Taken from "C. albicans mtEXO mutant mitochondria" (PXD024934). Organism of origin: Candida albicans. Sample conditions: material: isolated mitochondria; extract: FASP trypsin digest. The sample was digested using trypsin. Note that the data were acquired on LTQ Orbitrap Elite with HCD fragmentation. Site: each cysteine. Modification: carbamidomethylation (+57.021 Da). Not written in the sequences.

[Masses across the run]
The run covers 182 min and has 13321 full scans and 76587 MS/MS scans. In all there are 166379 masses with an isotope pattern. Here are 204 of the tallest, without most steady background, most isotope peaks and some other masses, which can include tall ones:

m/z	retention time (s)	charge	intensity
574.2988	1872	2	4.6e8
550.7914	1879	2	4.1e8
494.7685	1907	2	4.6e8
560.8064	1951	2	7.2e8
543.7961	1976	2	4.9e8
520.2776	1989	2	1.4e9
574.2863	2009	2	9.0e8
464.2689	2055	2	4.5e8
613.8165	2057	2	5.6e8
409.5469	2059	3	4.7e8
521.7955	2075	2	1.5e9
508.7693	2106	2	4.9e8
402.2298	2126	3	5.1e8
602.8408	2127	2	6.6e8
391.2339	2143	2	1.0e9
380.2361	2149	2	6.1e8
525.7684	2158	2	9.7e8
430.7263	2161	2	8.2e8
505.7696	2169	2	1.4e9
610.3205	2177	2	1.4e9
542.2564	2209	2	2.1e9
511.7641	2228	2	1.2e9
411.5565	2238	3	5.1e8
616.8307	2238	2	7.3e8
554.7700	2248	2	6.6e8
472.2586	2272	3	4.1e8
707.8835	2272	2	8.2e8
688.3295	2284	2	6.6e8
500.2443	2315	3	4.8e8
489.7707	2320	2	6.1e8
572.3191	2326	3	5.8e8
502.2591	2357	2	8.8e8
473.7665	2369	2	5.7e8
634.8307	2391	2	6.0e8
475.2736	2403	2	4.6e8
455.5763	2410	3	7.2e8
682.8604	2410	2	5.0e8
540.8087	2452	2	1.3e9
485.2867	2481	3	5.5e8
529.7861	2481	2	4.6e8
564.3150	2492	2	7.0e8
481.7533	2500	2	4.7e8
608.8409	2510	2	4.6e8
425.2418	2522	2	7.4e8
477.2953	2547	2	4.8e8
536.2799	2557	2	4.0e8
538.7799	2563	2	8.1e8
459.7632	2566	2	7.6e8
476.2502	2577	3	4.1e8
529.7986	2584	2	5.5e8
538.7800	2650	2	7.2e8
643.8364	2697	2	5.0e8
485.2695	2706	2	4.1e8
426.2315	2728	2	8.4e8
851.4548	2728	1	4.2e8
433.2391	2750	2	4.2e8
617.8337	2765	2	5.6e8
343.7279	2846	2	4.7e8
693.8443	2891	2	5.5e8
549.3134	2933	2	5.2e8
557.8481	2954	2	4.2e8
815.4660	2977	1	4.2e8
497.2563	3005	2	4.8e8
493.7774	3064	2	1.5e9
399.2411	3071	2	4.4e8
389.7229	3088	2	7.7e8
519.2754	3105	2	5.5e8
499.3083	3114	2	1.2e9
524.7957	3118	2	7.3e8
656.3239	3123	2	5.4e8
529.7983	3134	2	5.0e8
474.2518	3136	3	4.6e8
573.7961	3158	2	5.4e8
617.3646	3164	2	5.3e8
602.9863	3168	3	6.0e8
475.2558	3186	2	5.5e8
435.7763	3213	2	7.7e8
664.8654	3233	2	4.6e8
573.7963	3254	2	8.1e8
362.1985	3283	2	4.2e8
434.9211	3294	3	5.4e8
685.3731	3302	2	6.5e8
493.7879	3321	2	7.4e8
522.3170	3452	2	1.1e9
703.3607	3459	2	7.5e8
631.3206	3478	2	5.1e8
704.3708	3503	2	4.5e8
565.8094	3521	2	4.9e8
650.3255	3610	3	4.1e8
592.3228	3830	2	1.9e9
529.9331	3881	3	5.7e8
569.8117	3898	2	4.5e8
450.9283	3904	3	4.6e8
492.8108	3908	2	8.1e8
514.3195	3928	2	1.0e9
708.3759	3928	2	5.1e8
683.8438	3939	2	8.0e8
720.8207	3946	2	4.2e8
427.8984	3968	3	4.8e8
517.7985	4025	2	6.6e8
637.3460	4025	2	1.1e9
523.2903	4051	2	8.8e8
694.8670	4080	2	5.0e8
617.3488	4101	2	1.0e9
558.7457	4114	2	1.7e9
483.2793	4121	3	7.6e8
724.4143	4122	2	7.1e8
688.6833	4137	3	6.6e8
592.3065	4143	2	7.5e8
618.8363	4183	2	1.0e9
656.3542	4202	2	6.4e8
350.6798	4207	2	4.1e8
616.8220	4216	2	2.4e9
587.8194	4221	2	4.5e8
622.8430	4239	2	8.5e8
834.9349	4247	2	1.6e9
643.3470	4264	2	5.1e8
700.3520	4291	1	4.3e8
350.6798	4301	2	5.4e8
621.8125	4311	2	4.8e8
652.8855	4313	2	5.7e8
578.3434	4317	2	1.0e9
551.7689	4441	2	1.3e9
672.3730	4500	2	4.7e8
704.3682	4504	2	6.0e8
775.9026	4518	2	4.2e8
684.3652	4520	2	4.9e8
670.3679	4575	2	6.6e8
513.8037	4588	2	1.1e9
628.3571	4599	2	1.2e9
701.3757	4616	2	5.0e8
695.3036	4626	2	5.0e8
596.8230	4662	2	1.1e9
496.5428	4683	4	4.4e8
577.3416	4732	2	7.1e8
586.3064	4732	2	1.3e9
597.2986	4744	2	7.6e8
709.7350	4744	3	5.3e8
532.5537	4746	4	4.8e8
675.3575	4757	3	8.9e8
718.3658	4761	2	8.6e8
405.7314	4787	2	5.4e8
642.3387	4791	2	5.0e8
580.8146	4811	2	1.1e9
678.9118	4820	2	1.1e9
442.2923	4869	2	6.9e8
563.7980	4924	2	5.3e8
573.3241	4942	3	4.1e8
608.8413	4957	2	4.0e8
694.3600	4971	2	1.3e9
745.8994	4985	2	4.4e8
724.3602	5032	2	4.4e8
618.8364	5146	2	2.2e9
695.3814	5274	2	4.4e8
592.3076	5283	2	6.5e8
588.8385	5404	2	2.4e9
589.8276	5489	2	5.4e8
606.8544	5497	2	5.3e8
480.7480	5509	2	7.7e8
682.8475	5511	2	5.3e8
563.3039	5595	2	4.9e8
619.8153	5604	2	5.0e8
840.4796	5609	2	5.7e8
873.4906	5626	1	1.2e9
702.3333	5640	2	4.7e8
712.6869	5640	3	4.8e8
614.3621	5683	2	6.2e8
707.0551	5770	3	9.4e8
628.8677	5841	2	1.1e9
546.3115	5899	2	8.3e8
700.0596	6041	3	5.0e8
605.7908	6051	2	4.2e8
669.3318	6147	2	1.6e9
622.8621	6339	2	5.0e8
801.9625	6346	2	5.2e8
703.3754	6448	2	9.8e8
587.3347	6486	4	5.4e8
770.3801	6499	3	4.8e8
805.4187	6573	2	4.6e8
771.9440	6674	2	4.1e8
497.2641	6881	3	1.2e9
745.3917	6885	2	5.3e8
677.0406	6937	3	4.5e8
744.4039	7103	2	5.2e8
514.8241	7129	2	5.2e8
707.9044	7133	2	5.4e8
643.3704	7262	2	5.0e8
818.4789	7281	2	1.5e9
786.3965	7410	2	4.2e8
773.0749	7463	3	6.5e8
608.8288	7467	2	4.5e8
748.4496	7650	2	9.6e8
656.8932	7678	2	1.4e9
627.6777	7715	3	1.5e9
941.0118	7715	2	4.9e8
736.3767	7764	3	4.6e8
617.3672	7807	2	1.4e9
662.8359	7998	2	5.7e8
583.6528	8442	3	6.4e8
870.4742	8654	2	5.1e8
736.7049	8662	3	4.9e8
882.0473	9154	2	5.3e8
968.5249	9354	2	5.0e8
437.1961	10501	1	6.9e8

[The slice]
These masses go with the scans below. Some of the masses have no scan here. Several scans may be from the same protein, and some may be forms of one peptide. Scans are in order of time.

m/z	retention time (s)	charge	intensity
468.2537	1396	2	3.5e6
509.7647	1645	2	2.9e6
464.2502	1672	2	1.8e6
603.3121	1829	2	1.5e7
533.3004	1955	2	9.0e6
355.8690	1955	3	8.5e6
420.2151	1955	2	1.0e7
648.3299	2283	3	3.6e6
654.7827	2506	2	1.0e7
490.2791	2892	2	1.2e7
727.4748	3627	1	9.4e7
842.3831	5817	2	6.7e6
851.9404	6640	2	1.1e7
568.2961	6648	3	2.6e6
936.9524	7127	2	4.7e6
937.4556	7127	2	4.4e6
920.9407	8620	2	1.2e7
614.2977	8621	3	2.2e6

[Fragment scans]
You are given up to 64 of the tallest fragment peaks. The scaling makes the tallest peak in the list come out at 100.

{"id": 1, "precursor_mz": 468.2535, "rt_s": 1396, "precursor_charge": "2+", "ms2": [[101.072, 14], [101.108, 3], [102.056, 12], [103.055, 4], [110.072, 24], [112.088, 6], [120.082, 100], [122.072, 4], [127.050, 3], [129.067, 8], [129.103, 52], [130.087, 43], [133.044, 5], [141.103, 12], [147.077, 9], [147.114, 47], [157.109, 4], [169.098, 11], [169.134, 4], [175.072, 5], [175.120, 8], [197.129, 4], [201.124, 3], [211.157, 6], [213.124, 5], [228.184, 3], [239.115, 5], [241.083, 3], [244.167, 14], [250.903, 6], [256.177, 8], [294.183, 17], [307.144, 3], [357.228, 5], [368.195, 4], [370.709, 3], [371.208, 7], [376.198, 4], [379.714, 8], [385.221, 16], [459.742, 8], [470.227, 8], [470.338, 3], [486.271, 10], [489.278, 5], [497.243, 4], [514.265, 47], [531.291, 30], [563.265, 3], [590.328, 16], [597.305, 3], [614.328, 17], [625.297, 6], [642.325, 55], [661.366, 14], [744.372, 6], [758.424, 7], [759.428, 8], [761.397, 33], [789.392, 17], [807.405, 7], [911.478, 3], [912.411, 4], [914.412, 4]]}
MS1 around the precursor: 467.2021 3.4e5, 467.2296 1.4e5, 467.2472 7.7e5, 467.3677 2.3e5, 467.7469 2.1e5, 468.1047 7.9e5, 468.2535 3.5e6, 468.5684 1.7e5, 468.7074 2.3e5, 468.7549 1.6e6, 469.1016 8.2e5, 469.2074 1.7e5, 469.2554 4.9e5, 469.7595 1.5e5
Ranking:
* RVEEQFK, 0.99
Fragment assignments: 101.07 immonium Q, 101.11 immonium K, 102.06 immonium E, 112.09 immonium R-NH3, 120.08 immonium F, 129.10 y1-H2O, 130.09 y1-NH3, 147.11 y1, 228.18 a2, 256.18 b2, 294.18 y2, 357.23 a3, 368.20 b3-NH3, 385.22 b3, 459.74 p-NH3²⁺, 486.27 a4, 497.24 b4-NH3, 514.27 b4, 614.33 a5, 625.30 b5-NH3, 642.33 b5, 761.40 a6, 789.39 b6

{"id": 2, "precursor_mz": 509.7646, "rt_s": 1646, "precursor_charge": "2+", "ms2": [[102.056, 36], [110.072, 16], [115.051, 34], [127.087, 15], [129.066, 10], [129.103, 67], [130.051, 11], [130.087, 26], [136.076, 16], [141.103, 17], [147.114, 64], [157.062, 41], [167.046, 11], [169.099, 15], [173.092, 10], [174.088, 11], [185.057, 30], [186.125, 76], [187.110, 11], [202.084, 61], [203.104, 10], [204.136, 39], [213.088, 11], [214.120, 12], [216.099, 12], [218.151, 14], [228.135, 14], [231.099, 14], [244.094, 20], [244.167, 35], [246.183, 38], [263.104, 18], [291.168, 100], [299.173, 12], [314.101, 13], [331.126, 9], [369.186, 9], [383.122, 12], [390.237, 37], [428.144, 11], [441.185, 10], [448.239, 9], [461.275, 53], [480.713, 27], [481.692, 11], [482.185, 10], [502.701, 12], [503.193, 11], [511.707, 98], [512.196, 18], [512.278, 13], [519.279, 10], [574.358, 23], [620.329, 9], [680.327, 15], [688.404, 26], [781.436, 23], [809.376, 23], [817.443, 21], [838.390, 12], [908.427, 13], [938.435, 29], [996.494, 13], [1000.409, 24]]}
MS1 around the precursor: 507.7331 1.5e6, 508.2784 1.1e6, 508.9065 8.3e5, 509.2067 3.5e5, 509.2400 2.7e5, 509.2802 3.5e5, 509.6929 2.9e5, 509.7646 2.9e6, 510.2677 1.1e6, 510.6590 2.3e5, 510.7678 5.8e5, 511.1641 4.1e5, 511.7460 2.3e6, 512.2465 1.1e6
Ranking:
* SNENLAVSGK, 0.99
Fragment assignments: 102.06 immonium E, 129.10 y1-H2O, 130.09 y1-NH3, 147.11 y1, 174.09 a2, 185.06 b2-NH3, 186.13 y2-H2O, 187.11 y2-NH3, 202.08 b2, 204.14 y2, 291.17 y3, 299.17 int. NLA, 314.10 b3-NH3, 331.13 b3, 390.24 y4, 428.14 b4-NH3, 461.28 y5, 574.36 y6, 688.40 y7, 817.44 y8

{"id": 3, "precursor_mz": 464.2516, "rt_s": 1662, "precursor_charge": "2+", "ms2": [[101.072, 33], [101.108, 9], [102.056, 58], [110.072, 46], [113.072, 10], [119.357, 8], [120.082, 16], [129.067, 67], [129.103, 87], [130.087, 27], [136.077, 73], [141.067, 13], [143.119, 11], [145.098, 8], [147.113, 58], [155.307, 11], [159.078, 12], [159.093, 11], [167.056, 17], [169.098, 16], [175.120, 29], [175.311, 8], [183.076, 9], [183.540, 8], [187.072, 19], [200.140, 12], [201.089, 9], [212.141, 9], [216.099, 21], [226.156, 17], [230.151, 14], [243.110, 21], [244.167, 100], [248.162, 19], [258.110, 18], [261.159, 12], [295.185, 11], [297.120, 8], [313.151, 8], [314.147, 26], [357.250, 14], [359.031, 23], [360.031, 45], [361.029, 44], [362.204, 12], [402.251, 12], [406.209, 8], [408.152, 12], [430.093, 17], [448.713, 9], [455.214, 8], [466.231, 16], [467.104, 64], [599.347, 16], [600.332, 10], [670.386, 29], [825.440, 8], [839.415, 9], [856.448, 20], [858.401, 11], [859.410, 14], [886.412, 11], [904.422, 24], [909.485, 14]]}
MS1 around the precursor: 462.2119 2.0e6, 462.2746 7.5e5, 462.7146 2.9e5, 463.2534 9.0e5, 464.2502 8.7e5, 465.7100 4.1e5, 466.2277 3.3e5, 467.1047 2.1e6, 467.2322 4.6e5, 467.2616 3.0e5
Ranking:
* AGEANQLPK, 0.99
Fragment assignments: 101.07 a2, 101.11 immonium K, 102.06 immonium E, 129.07 b2, 129.10 y1-H2O, 130.09 y1-NH3, 147.11 y1, 226.16 y2-H2O, 244.17 y2, 258.11 b3, 314.15 int. ANQ, 357.25 y3, 599.35 y5, 670.39 y6, 839.42 y8-NH3, 856.45 y8

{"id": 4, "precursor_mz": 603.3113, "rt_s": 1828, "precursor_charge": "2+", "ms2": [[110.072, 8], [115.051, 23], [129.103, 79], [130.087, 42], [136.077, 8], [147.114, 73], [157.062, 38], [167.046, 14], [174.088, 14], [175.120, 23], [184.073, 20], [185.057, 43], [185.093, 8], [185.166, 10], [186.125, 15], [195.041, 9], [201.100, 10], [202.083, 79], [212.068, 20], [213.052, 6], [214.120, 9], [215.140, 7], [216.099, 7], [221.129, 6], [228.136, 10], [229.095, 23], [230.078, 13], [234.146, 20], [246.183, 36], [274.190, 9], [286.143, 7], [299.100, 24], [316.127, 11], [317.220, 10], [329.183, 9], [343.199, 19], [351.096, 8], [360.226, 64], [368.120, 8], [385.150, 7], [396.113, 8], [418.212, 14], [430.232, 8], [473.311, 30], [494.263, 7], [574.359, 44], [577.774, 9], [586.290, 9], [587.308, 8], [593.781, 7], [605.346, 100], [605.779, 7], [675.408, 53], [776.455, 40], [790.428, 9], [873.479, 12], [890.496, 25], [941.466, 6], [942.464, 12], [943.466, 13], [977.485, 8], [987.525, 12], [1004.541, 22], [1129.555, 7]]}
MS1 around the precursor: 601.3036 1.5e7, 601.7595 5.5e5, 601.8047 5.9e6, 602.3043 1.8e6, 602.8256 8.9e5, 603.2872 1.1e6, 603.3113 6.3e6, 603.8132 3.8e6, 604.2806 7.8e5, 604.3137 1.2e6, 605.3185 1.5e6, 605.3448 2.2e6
Ranking:
* SNNNTTTINVK, 0.99
Fragment assignments: 129.10 y1-H2O, 130.09 y1-NH3, 147.11 y1, 174.09 a2, 184.07 b2-H2O, 185.06 b2-NH3, 186.13 int. NV-CO, 201.10 int. NN-CO, 202.08 b2, 214.12 int. NV, 215.14 int. TI, 216.10 int. NT, 228.14 int. IN, 229.10 int. NN, 246.18 y2, 299.10 b3-NH3, 316.13 b3, 329.18 int. TIN, 343.20 y3-NH3, 360.23 y3, 430.23 int. TTIN, 473.31 y4, 494.26 y9-NH3²⁺, 574.36 y5, 675.41 y6, 776.46 y7, 873.48 y8-NH3, 890.50 y8, 987.53 y9-NH3, 1004.54 y9

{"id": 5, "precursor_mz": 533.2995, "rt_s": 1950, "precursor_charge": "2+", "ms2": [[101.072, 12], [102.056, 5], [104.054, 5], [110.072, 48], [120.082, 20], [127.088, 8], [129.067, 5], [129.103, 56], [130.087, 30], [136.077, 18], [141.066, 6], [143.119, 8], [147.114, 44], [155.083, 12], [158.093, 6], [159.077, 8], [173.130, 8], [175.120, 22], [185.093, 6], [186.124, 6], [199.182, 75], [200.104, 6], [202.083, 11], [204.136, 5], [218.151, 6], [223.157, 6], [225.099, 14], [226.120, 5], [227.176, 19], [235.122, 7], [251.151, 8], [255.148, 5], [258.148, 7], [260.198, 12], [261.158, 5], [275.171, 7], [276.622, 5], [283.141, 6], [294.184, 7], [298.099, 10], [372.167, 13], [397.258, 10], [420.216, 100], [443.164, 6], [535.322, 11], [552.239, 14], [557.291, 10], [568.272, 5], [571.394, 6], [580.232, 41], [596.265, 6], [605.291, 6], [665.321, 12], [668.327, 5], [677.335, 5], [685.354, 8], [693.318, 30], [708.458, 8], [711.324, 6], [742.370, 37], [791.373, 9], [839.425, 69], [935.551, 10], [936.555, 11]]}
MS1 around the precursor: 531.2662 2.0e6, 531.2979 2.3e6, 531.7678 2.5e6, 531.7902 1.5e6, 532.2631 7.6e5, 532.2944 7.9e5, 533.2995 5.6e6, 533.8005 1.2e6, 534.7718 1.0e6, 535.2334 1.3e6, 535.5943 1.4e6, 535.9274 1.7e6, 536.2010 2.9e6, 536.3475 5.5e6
Ranking:
* ILPGQCHIK, 0.99
Fragment assignments: 101.07 immonium Q, 110.07 immonium H, 127.09 int. PG-CO, 129.10 y1-H2O, 130.09 y1-NH3, 147.11 y1, 155.08 int. PG, 199.18 a2, 223.16 int. HI-CO, 227.18 b2, 251.15 int. HI, 260.20 y2, 283.14 int. PGQ, 298.10 int. CH, 397.26 y3, 420.22 y7²⁺, 557.29 y4, 580.23 int. PGQCH, 668.33 y5-NH3, 685.35 y5, 693.32 int. PGQCHI, 742.37 y6, 839.43 y7

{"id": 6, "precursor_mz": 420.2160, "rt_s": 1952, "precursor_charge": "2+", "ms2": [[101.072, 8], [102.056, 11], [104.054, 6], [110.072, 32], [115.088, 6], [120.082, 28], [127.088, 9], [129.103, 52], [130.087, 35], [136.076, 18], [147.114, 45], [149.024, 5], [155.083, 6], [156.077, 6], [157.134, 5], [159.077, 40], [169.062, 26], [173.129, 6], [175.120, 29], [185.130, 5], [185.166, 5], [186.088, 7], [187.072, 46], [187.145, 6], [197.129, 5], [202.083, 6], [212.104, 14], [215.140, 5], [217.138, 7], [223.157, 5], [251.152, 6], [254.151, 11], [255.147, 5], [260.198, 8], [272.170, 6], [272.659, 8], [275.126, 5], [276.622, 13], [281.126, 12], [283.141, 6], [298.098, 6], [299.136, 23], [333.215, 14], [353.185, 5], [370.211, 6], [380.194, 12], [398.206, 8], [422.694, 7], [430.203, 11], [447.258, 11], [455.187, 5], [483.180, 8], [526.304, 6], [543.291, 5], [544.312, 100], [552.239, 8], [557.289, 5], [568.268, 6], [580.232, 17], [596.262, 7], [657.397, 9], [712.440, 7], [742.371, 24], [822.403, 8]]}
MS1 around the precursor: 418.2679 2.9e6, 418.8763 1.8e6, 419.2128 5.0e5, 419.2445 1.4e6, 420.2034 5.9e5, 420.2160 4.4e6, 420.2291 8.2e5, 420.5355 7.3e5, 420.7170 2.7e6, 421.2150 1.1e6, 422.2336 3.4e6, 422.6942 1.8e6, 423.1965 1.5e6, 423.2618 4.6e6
Compared with scan 5, the neutral mass is about 226.17 Da lighter. The two peak together, so the shorter may have broken off the longer in the ion source. Shared peaks include that scan's y1, y2, y4 and y6.
Ranking:
* PGQCHIK, 0.95
Fragment assignments: 101.07 immonium Q, 110.07 immonium H, 127.09 a2, 129.10 y1-H2O, 130.09 y1-NH3, 147.11 y1, 155.08 b2, 255.15 a3, 260.20 y2, 283.14 b3, 483.18 int. GQCH, 552.24 a5, 557.29 y4, 580.23 b5, 742.37 y6

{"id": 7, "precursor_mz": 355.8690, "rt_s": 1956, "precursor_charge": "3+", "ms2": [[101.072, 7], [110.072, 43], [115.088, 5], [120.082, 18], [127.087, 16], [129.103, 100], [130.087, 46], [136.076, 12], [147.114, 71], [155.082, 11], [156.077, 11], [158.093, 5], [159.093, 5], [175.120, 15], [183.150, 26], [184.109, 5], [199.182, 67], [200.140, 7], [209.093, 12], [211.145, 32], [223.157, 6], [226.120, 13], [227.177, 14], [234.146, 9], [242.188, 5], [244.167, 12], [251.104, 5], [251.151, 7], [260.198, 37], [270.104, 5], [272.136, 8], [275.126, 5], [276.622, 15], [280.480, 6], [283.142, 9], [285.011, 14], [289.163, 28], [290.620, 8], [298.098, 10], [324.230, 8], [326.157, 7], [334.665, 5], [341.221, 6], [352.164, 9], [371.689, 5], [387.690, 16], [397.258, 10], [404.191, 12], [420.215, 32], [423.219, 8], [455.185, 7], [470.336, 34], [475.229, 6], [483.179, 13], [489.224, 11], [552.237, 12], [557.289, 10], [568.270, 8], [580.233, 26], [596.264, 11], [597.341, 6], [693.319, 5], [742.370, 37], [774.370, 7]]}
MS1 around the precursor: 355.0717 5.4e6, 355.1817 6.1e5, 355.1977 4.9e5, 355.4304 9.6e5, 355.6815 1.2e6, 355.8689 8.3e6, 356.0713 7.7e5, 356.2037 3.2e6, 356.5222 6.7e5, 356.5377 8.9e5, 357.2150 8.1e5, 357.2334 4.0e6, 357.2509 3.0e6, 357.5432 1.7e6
The same neutral mass as scan 5, in a different charge state and at about the same time. Recurring here: that scan's b2, y1, y2, y3, y4, y6 and y7²⁺.
Ranking:
* ILPGQCHIK, 0.99
Fragment assignments: 101.07 immonium Q, 110.07 immonium H, 129.10 y1-H2O, 130.09 y1-NH3, 147.11 y1, 199.18 a2, 227.18 b2, 242.19 y2-H2O, 260.20 y2, 280.48 y7³⁺, 283.14 int. PGQ, 324.23 b3, 334.67 y5-NH3²⁺, 371.69 y6²⁺, 397.26 y3, 420.22 y7²⁺, 483.18 int. GQCH, 557.29 y4, 580.23 int. PGQCH, 693.32 int. PGQCHI, 742.37 y6
Further peaks fit a co-eluting peptide: VWHHVDVAADNR, charge 4, m/z 355.43; its peaks: 175.12 y1, 289.16 y2, 404.19 y3, 423.22 b3, 475.23 y4, 774.37 b6

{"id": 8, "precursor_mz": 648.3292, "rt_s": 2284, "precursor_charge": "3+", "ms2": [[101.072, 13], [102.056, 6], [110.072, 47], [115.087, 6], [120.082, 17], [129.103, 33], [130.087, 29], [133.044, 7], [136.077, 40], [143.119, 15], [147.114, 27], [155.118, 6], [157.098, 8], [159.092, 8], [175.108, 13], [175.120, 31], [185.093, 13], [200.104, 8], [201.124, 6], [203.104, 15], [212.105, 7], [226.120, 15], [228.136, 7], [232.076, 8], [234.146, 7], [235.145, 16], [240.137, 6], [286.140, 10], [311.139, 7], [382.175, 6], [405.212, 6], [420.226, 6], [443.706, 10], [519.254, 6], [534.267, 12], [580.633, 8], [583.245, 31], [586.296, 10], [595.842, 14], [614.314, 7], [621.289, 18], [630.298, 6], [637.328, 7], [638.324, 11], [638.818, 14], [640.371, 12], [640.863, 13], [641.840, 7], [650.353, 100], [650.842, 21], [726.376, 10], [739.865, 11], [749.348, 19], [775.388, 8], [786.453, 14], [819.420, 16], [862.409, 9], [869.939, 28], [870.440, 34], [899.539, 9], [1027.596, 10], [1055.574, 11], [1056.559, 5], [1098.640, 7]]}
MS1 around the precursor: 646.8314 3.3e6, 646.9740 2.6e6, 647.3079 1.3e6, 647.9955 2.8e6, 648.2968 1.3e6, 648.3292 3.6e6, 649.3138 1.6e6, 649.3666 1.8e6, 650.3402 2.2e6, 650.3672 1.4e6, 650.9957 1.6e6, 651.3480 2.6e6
Ranking:
* TTTWQRPALHQSETER with an M+2 precursor, 0.99
Fragment assignments: 101.07 immonium Q, 102.06 immonium E, 110.07 immonium H, 159.09 immonium W, 175.11 a2, 175.12 y1, 185.09 b2-H2O, 203.10 b2, 286.14 b3-H2O, 405.21 y3, 443.71 y7²⁺, 621.29 y5, 726.38 y12²⁺, 749.35 y6, 819.42 b14²⁺, 869.94 y14²⁺, 870.44 y14²⁺ M+1, 1055.57 b9

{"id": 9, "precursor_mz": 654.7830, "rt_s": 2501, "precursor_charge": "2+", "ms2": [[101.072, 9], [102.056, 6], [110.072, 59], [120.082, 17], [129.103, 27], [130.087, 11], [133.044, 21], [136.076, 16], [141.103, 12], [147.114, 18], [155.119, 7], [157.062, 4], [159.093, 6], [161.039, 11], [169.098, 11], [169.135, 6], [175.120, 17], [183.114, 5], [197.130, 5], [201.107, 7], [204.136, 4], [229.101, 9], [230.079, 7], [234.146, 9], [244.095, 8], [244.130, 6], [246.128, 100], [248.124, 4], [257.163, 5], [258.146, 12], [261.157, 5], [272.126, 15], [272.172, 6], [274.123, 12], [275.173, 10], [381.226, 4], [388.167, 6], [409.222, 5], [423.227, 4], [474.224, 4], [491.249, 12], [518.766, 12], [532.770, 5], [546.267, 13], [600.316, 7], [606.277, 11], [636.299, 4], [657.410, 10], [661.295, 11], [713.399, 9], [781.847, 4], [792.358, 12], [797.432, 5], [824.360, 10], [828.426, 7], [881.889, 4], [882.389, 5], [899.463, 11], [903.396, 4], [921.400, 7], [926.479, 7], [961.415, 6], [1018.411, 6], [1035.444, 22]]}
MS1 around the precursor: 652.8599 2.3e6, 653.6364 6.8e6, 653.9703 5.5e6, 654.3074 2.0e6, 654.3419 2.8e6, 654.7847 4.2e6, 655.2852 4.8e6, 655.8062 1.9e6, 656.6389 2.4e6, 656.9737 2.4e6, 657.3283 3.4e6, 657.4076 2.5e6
Ranking:
* CINEWDSEQK, 0.99
Fragment assignments: 101.07 immonium Q, 102.06 immonium E, 129.10 y1-H2O, 130.09 y1-NH3, 133.04 a1, 147.11 y1, 159.09 immonium W, 246.13 a2, 257.16 y2-H2O, 258.15 y2-NH3, 274.12 b2, 275.17 y2, 388.17 b3, 474.22 y4-NH3, 491.25 y4, 606.28 y5, 792.36 y6, 903.40 y7-H2O, 921.40 y7, 1018.41 y8-NH3, 1035.44 y8
Further peaks fit a co-eluting peptide: VPAEGSDITQHYDGEANR, charge 3, m/z 653.64; its peaks: 175.12 y1, 197.13 b2, 546.27 y5, 661.30 y6, 824.36 y7, 961.42 y8

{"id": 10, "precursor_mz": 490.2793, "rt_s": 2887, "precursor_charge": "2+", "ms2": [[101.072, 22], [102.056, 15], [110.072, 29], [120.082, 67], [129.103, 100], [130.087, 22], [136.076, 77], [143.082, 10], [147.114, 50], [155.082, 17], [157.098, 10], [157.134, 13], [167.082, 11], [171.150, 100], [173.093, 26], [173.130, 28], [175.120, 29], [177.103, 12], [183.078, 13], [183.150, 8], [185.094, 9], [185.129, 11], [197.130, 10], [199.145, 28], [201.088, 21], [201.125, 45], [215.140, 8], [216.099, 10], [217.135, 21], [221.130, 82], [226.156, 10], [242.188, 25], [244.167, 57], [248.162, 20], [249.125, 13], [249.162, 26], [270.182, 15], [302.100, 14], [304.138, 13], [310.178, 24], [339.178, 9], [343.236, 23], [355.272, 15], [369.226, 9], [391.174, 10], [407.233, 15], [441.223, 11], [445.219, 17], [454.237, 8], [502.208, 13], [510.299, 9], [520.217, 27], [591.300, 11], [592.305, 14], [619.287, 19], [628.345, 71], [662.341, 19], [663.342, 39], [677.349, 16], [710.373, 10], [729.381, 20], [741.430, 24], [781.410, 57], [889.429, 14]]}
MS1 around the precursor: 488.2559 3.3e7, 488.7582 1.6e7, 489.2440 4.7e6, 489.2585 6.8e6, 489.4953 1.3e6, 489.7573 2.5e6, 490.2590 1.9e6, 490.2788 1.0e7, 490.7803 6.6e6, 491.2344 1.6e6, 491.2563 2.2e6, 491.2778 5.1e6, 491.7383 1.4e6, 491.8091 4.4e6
Ranking:
* VVAAESLYK, 0.99
Fragment assignments: 102.06 immonium E, 129.10 y1-H2O, 130.09 y1-NH3, 136.08 immonium Y, 147.11 y1, 171.15 a2, 199.15 b2, 242.19 a3, 270.18 b3, 310.18 y2, 510.30 y4, 710.37 y6, 781.41 y7

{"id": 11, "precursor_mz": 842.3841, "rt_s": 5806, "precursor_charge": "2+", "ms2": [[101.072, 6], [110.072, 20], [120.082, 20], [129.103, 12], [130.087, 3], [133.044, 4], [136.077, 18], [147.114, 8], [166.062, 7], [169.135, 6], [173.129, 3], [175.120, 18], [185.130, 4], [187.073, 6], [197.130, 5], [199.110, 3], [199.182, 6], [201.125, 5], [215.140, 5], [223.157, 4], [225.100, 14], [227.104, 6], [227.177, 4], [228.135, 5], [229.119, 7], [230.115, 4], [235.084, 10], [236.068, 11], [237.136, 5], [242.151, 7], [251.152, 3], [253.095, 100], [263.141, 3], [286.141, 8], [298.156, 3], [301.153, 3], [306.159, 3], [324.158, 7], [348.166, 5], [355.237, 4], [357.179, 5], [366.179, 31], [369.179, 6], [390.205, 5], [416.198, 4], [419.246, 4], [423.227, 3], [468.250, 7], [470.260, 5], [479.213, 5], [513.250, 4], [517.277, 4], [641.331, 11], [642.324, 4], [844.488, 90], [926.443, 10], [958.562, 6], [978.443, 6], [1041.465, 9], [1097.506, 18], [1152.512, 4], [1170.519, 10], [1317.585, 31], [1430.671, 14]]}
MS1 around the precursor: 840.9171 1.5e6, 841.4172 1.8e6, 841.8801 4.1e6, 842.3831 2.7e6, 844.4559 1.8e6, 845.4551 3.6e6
Ranking:
* DHIFEDSYQEIMR with an M+1 precursor, 0.99
Fragment assignments: 101.07 immonium Q, 110.07 immonium H, 120.08 immonium F, 136.08 immonium Y, 175.12 y1, 223.16 int. HI-CO, 225.10 a2, 235.08 b2-H2O, 251.15 int. HI, 253.10 b2, 306.16 y2, 348.17 b3-H2O, 366.18 b3, 390.21 int. IFE, 419.25 y3, 513.25 b4, 926.44 y7, 1041.47 y8, 1152.51 y9-H2O, 1170.52 y9, 1317.59 y10, 1430.67 y11

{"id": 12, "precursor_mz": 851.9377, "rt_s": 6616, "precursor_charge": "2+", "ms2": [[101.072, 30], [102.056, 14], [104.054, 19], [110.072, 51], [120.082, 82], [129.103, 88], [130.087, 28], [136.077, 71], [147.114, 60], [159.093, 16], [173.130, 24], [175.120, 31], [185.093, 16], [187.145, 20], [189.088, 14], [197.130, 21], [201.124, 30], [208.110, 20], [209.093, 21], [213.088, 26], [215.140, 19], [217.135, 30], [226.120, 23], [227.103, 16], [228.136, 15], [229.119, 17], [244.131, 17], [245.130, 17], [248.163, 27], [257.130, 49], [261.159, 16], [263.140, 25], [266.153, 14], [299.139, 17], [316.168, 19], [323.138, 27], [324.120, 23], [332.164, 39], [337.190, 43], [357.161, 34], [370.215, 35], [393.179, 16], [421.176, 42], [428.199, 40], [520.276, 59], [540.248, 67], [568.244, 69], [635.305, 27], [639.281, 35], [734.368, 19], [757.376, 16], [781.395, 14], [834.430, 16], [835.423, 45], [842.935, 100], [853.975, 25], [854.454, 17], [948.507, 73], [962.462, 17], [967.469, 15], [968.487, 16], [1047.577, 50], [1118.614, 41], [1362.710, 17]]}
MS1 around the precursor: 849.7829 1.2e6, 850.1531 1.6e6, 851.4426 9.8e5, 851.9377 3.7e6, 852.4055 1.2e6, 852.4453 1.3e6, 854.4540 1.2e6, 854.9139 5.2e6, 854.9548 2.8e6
Ranking:
* QPDPFAVLTVDGSQTK, 0.99
Fragment assignments: 101.07 a1, 120.08 immonium F, 129.10 y1-H2O, 130.09 y1-NH3, 147.11 y1, 173.13 int. TV-CO, 185.09 int. PD-CO, 187.15 int. LT-CO, 197.13 int. LT-H2O, 201.12 int. TV, 208.11 b2-H2O, 209.09 b2-NH3, 213.09 int. PD, 215.14 int. LT, 217.14 int. PF-CO, 226.12 b2, 245.13 int. PF, 248.16 y2, 316.17 int. PFA, 323.14 b3-H2O, 324.12 b3-NH3, 421.18 b4-NH3, 520.28 y5, 568.24 b5-NH3, 635.31 y6, 639.28 b6-NH3, 734.37 y7, 835.42 y8, 842.94 p-H2O²⁺, 948.51 y9, 1047.58 y10, 1118.61 y11

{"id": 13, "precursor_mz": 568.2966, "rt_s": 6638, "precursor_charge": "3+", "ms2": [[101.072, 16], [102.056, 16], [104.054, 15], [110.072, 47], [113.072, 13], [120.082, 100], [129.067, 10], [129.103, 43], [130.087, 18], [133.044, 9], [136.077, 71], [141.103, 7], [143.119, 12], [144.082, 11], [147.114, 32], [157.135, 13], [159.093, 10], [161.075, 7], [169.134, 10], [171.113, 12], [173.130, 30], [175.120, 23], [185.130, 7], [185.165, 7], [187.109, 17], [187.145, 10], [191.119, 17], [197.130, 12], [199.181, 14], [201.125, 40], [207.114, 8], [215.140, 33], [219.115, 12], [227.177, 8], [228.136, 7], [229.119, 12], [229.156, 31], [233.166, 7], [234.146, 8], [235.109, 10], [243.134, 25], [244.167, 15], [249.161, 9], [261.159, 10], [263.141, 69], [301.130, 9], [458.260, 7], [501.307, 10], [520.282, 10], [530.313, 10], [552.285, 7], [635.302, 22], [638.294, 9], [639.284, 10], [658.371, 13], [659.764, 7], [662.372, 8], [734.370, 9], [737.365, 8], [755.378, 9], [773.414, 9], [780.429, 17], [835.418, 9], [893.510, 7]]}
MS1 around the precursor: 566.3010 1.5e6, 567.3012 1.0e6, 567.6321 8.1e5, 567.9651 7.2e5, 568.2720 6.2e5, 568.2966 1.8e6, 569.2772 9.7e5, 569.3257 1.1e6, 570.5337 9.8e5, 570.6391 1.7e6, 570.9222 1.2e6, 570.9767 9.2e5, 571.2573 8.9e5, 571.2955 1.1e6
Same neutral mass as scan 12, in a different charge state and at about the same time. The peaks in common include scan 12's y1, y5, y6, y7 and y8.
Ranking:
* QPDPFAVLTVDGSQTK, 0.90
Fragment assignments: 101.07 a1, 120.08 immonium F, 129.10 y1-H2O, 130.09 y1-NH3, 147.11 y1, 520.28 y5, 635.30 y6, 638.29 b6-H2O, 639.28 b6-NH3, 734.37 y7, 737.37 b7-H2O, 755.38 b7, 835.42 y8

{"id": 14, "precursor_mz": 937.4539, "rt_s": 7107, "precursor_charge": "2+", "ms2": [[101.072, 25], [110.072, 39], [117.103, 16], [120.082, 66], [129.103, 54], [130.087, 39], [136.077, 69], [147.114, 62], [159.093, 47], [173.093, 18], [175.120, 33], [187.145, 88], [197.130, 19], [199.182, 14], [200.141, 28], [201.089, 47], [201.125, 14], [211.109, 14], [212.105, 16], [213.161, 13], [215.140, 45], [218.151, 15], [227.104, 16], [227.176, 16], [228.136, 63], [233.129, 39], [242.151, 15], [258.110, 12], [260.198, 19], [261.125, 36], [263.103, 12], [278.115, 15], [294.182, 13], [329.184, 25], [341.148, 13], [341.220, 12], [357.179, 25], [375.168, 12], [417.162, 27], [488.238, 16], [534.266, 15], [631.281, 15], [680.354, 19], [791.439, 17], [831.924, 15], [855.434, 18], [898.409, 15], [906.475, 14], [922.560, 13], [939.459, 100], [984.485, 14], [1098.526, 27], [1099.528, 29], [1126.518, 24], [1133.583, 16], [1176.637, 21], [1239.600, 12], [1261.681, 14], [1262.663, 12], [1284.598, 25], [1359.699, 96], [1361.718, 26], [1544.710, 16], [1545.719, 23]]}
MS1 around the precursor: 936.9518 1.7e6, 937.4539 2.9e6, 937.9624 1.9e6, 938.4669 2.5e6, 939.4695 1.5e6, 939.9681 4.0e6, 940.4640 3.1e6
Ranking:
* TLNPYWNETFNFQAK with an M+1 precursor, 0.98
Fragment assignments: 101.07 immonium Q, 120.08 immonium F, 129.10 y1-H2O, 130.09 y1-NH3, 136.08 immonium Y, 147.11 y1, 159.09 immonium W, 187.15 a2, 197.13 b2-H2O, 200.14 y2-H2O, 201.13 y2-NH3, 215.14 b2, 218.15 y2, 329.18 b3, 375.17 int. NPY, 855.43 y7, 984.49 y8, 1098.53 y9, 1099.53 y9 M+1, 1284.60 y10, 1544.71 y12, 1545.72 y12 M+1

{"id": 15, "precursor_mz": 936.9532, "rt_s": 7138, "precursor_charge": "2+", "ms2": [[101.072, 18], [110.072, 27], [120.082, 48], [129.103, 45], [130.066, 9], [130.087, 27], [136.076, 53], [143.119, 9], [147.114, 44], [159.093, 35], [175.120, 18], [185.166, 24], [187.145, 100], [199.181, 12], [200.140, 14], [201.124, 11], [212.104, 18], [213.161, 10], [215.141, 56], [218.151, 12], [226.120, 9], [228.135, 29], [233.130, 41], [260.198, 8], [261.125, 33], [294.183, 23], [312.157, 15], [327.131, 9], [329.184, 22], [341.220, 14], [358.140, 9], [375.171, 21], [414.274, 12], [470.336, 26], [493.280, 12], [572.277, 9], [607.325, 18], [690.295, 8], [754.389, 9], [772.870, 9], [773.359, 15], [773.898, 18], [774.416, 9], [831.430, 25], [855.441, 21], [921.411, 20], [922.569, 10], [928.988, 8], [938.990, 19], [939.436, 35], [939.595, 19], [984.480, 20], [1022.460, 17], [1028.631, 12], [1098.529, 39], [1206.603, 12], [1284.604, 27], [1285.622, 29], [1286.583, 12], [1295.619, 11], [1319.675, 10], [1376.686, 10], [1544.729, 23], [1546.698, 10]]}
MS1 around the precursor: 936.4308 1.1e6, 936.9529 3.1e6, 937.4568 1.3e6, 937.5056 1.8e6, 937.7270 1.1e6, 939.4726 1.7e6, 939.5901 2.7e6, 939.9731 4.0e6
Ranking:
* TLNPYWNETFNFQAK, 0.99
Fragment assignments: 101.07 immonium Q, 120.08 immonium F, 129.10 y1-H2O, 130.09 y1-NH3, 136.08 immonium Y, 147.11 y1, 159.09 immonium W, 187.15 a2, 200.14 y2-H2O, 201.12 y2-NH3, 212.10 int. NP, 215.14 b2, 218.15 y2, 228.14 int. LN, 233.13 int. PY-CO, 261.13 int. PY, 312.16 b3-NH3, 329.18 b3, 375.17 int. NPY, 493.28 y4, 572.28 b5-NH3, 607.33 y5, 690.30 int. PYWNE, 754.39 y6, 772.87 y12²⁺, 855.44 y7, 984.48 y8, 1098.53 y9, 1284.60 y10, 1544.73 y12

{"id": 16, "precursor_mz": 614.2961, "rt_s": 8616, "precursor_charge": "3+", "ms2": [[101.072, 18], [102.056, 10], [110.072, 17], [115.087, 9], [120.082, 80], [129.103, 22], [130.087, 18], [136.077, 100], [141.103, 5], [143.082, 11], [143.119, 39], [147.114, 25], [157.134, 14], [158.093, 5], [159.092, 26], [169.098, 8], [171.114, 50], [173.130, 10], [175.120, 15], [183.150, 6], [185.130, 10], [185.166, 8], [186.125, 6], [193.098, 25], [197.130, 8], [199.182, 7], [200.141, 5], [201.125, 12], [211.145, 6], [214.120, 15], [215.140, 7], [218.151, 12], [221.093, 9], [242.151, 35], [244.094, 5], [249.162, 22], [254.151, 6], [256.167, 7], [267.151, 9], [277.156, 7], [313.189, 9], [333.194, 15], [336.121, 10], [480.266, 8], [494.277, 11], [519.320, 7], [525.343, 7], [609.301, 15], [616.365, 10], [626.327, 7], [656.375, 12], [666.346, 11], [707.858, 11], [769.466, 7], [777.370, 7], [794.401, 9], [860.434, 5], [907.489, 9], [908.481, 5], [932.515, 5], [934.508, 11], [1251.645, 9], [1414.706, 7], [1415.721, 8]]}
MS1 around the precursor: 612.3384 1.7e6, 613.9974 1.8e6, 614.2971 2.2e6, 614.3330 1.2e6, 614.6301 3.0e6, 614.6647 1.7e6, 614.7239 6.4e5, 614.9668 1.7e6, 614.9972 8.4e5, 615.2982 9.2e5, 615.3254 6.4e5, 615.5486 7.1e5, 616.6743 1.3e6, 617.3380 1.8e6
Ranking:
* GYQENDQVIQWFWK, 0.99
Fragment assignments: 101.07 immonium Q, 102.06 immonium E, 120.08 immonium F, 129.10 y1-H2O, 130.09 y1-NH3, 136.08 immonium Y, 147.11 y1, 159.09 immonium W, 193.10 a2, 221.09 b2, 333.19 y2, 480.27 y3, 666.35 y4, 777.37 y5-NH3, 794.40 y5, 907.49 y6
Further peaks fit a co-eluting peptide: VAAAIYGDFYLHSTIAK, charge 3, m/z 614.00; its peaks: 171.11 b2, 218.15 y2, 242.15 b3, 313.19 b4, 519.32 y5, 656.38 y6, 769.47 y7, 1251.65 y11, 1414.71 y12

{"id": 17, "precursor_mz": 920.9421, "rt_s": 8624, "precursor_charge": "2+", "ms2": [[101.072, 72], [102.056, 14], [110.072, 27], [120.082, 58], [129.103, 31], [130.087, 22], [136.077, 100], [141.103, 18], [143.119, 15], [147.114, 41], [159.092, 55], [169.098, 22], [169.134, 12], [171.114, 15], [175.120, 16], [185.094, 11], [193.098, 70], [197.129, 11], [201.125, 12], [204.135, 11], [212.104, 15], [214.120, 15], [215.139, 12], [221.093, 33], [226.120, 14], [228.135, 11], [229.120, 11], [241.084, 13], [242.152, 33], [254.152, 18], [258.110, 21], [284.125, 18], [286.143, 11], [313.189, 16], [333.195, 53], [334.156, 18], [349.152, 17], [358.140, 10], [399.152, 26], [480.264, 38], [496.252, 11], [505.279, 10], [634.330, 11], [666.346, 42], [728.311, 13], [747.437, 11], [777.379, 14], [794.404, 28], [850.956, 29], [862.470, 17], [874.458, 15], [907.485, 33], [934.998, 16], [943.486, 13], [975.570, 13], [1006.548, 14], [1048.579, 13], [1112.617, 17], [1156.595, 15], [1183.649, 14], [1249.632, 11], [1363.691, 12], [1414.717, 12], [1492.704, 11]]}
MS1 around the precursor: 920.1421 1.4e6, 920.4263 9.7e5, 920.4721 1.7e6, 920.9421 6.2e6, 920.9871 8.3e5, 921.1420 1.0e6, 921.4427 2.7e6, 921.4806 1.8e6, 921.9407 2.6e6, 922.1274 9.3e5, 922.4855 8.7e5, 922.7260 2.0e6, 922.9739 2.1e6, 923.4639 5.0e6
The same neutral mass as scan 16, in a different charge state and at about the same time. Recurring here: scan 16's b2, y1, y2, y3, y4, y5 and y6.
Ranking:
* GYQENDQVIQWFWK, 0.99
Fragment assignments: 101.07 immonium Q, 102.06 immonium E, 120.08 immonium F, 129.10 y1-H2O, 130.09 y1-NH3, 136.08 immonium Y, 147.11 y1, 159.09 immonium W, 193.10 a2, 221.09 b2, 228.14 int. QV, 242.15 int. IQ, 258.11 int. QE, 333.20 y2, 334.16 int. WF, 349.15 b3, 358.14 int. NDQ, 480.26 y3, 666.35 y4, 777.38 y5-NH3, 794.40 y5, 907.49 y6, 1006.55 y7, 1249.63 y9, 1363.69 y10

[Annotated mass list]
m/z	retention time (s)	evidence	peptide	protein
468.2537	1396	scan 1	RVEEQFK	RSP5
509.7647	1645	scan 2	SNENLAVSGK	RSP5
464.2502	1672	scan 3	AGEANQLPK	RSP5
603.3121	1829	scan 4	SNNNTTTINVK	RSP5
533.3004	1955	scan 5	ILPGQCHIK	RSP5
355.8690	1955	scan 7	ILPGQCHIK	RSP5
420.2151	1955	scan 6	PGQCHIK	RSP5
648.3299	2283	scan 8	TTTWQRPALHQSETER with an M+2 precursor	RSP5
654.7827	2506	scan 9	CINEWDSEQK	RSP5
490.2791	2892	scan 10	VVAAESLYK	RSP5
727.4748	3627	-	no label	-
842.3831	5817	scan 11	DHIFEDSYQEIMR with an M+1 precursor	RSP5
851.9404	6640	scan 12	QPDPFAVLTVDGSQTK	RSP5
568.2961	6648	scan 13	QPDPFAVLTVDGSQTK	RSP5
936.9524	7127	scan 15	TLNPYWNETFNFQAK	RSP5
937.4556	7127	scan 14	TLNPYWNETFNFQAK with an M+1 precursor	RSP5
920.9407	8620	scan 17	GYQENDQVIQWFWK	RSP5
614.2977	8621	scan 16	GYQENDQVIQWFWK	RSP5

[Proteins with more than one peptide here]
- Scans 1, 2, 3, 4, 5, 6, 7, 8, 9, 10, 11, 12, 13, 14, 15, 16 and 17: 13 peptides of E3 ubiquitin-protein ligase (RSP5, Q59Y21). These scans cover residues 10-29, 35-50, 58-72, 124-133, 268-283, 473-481, 485-497, 678-684, 730-753 and 788-796 of its 832 residues.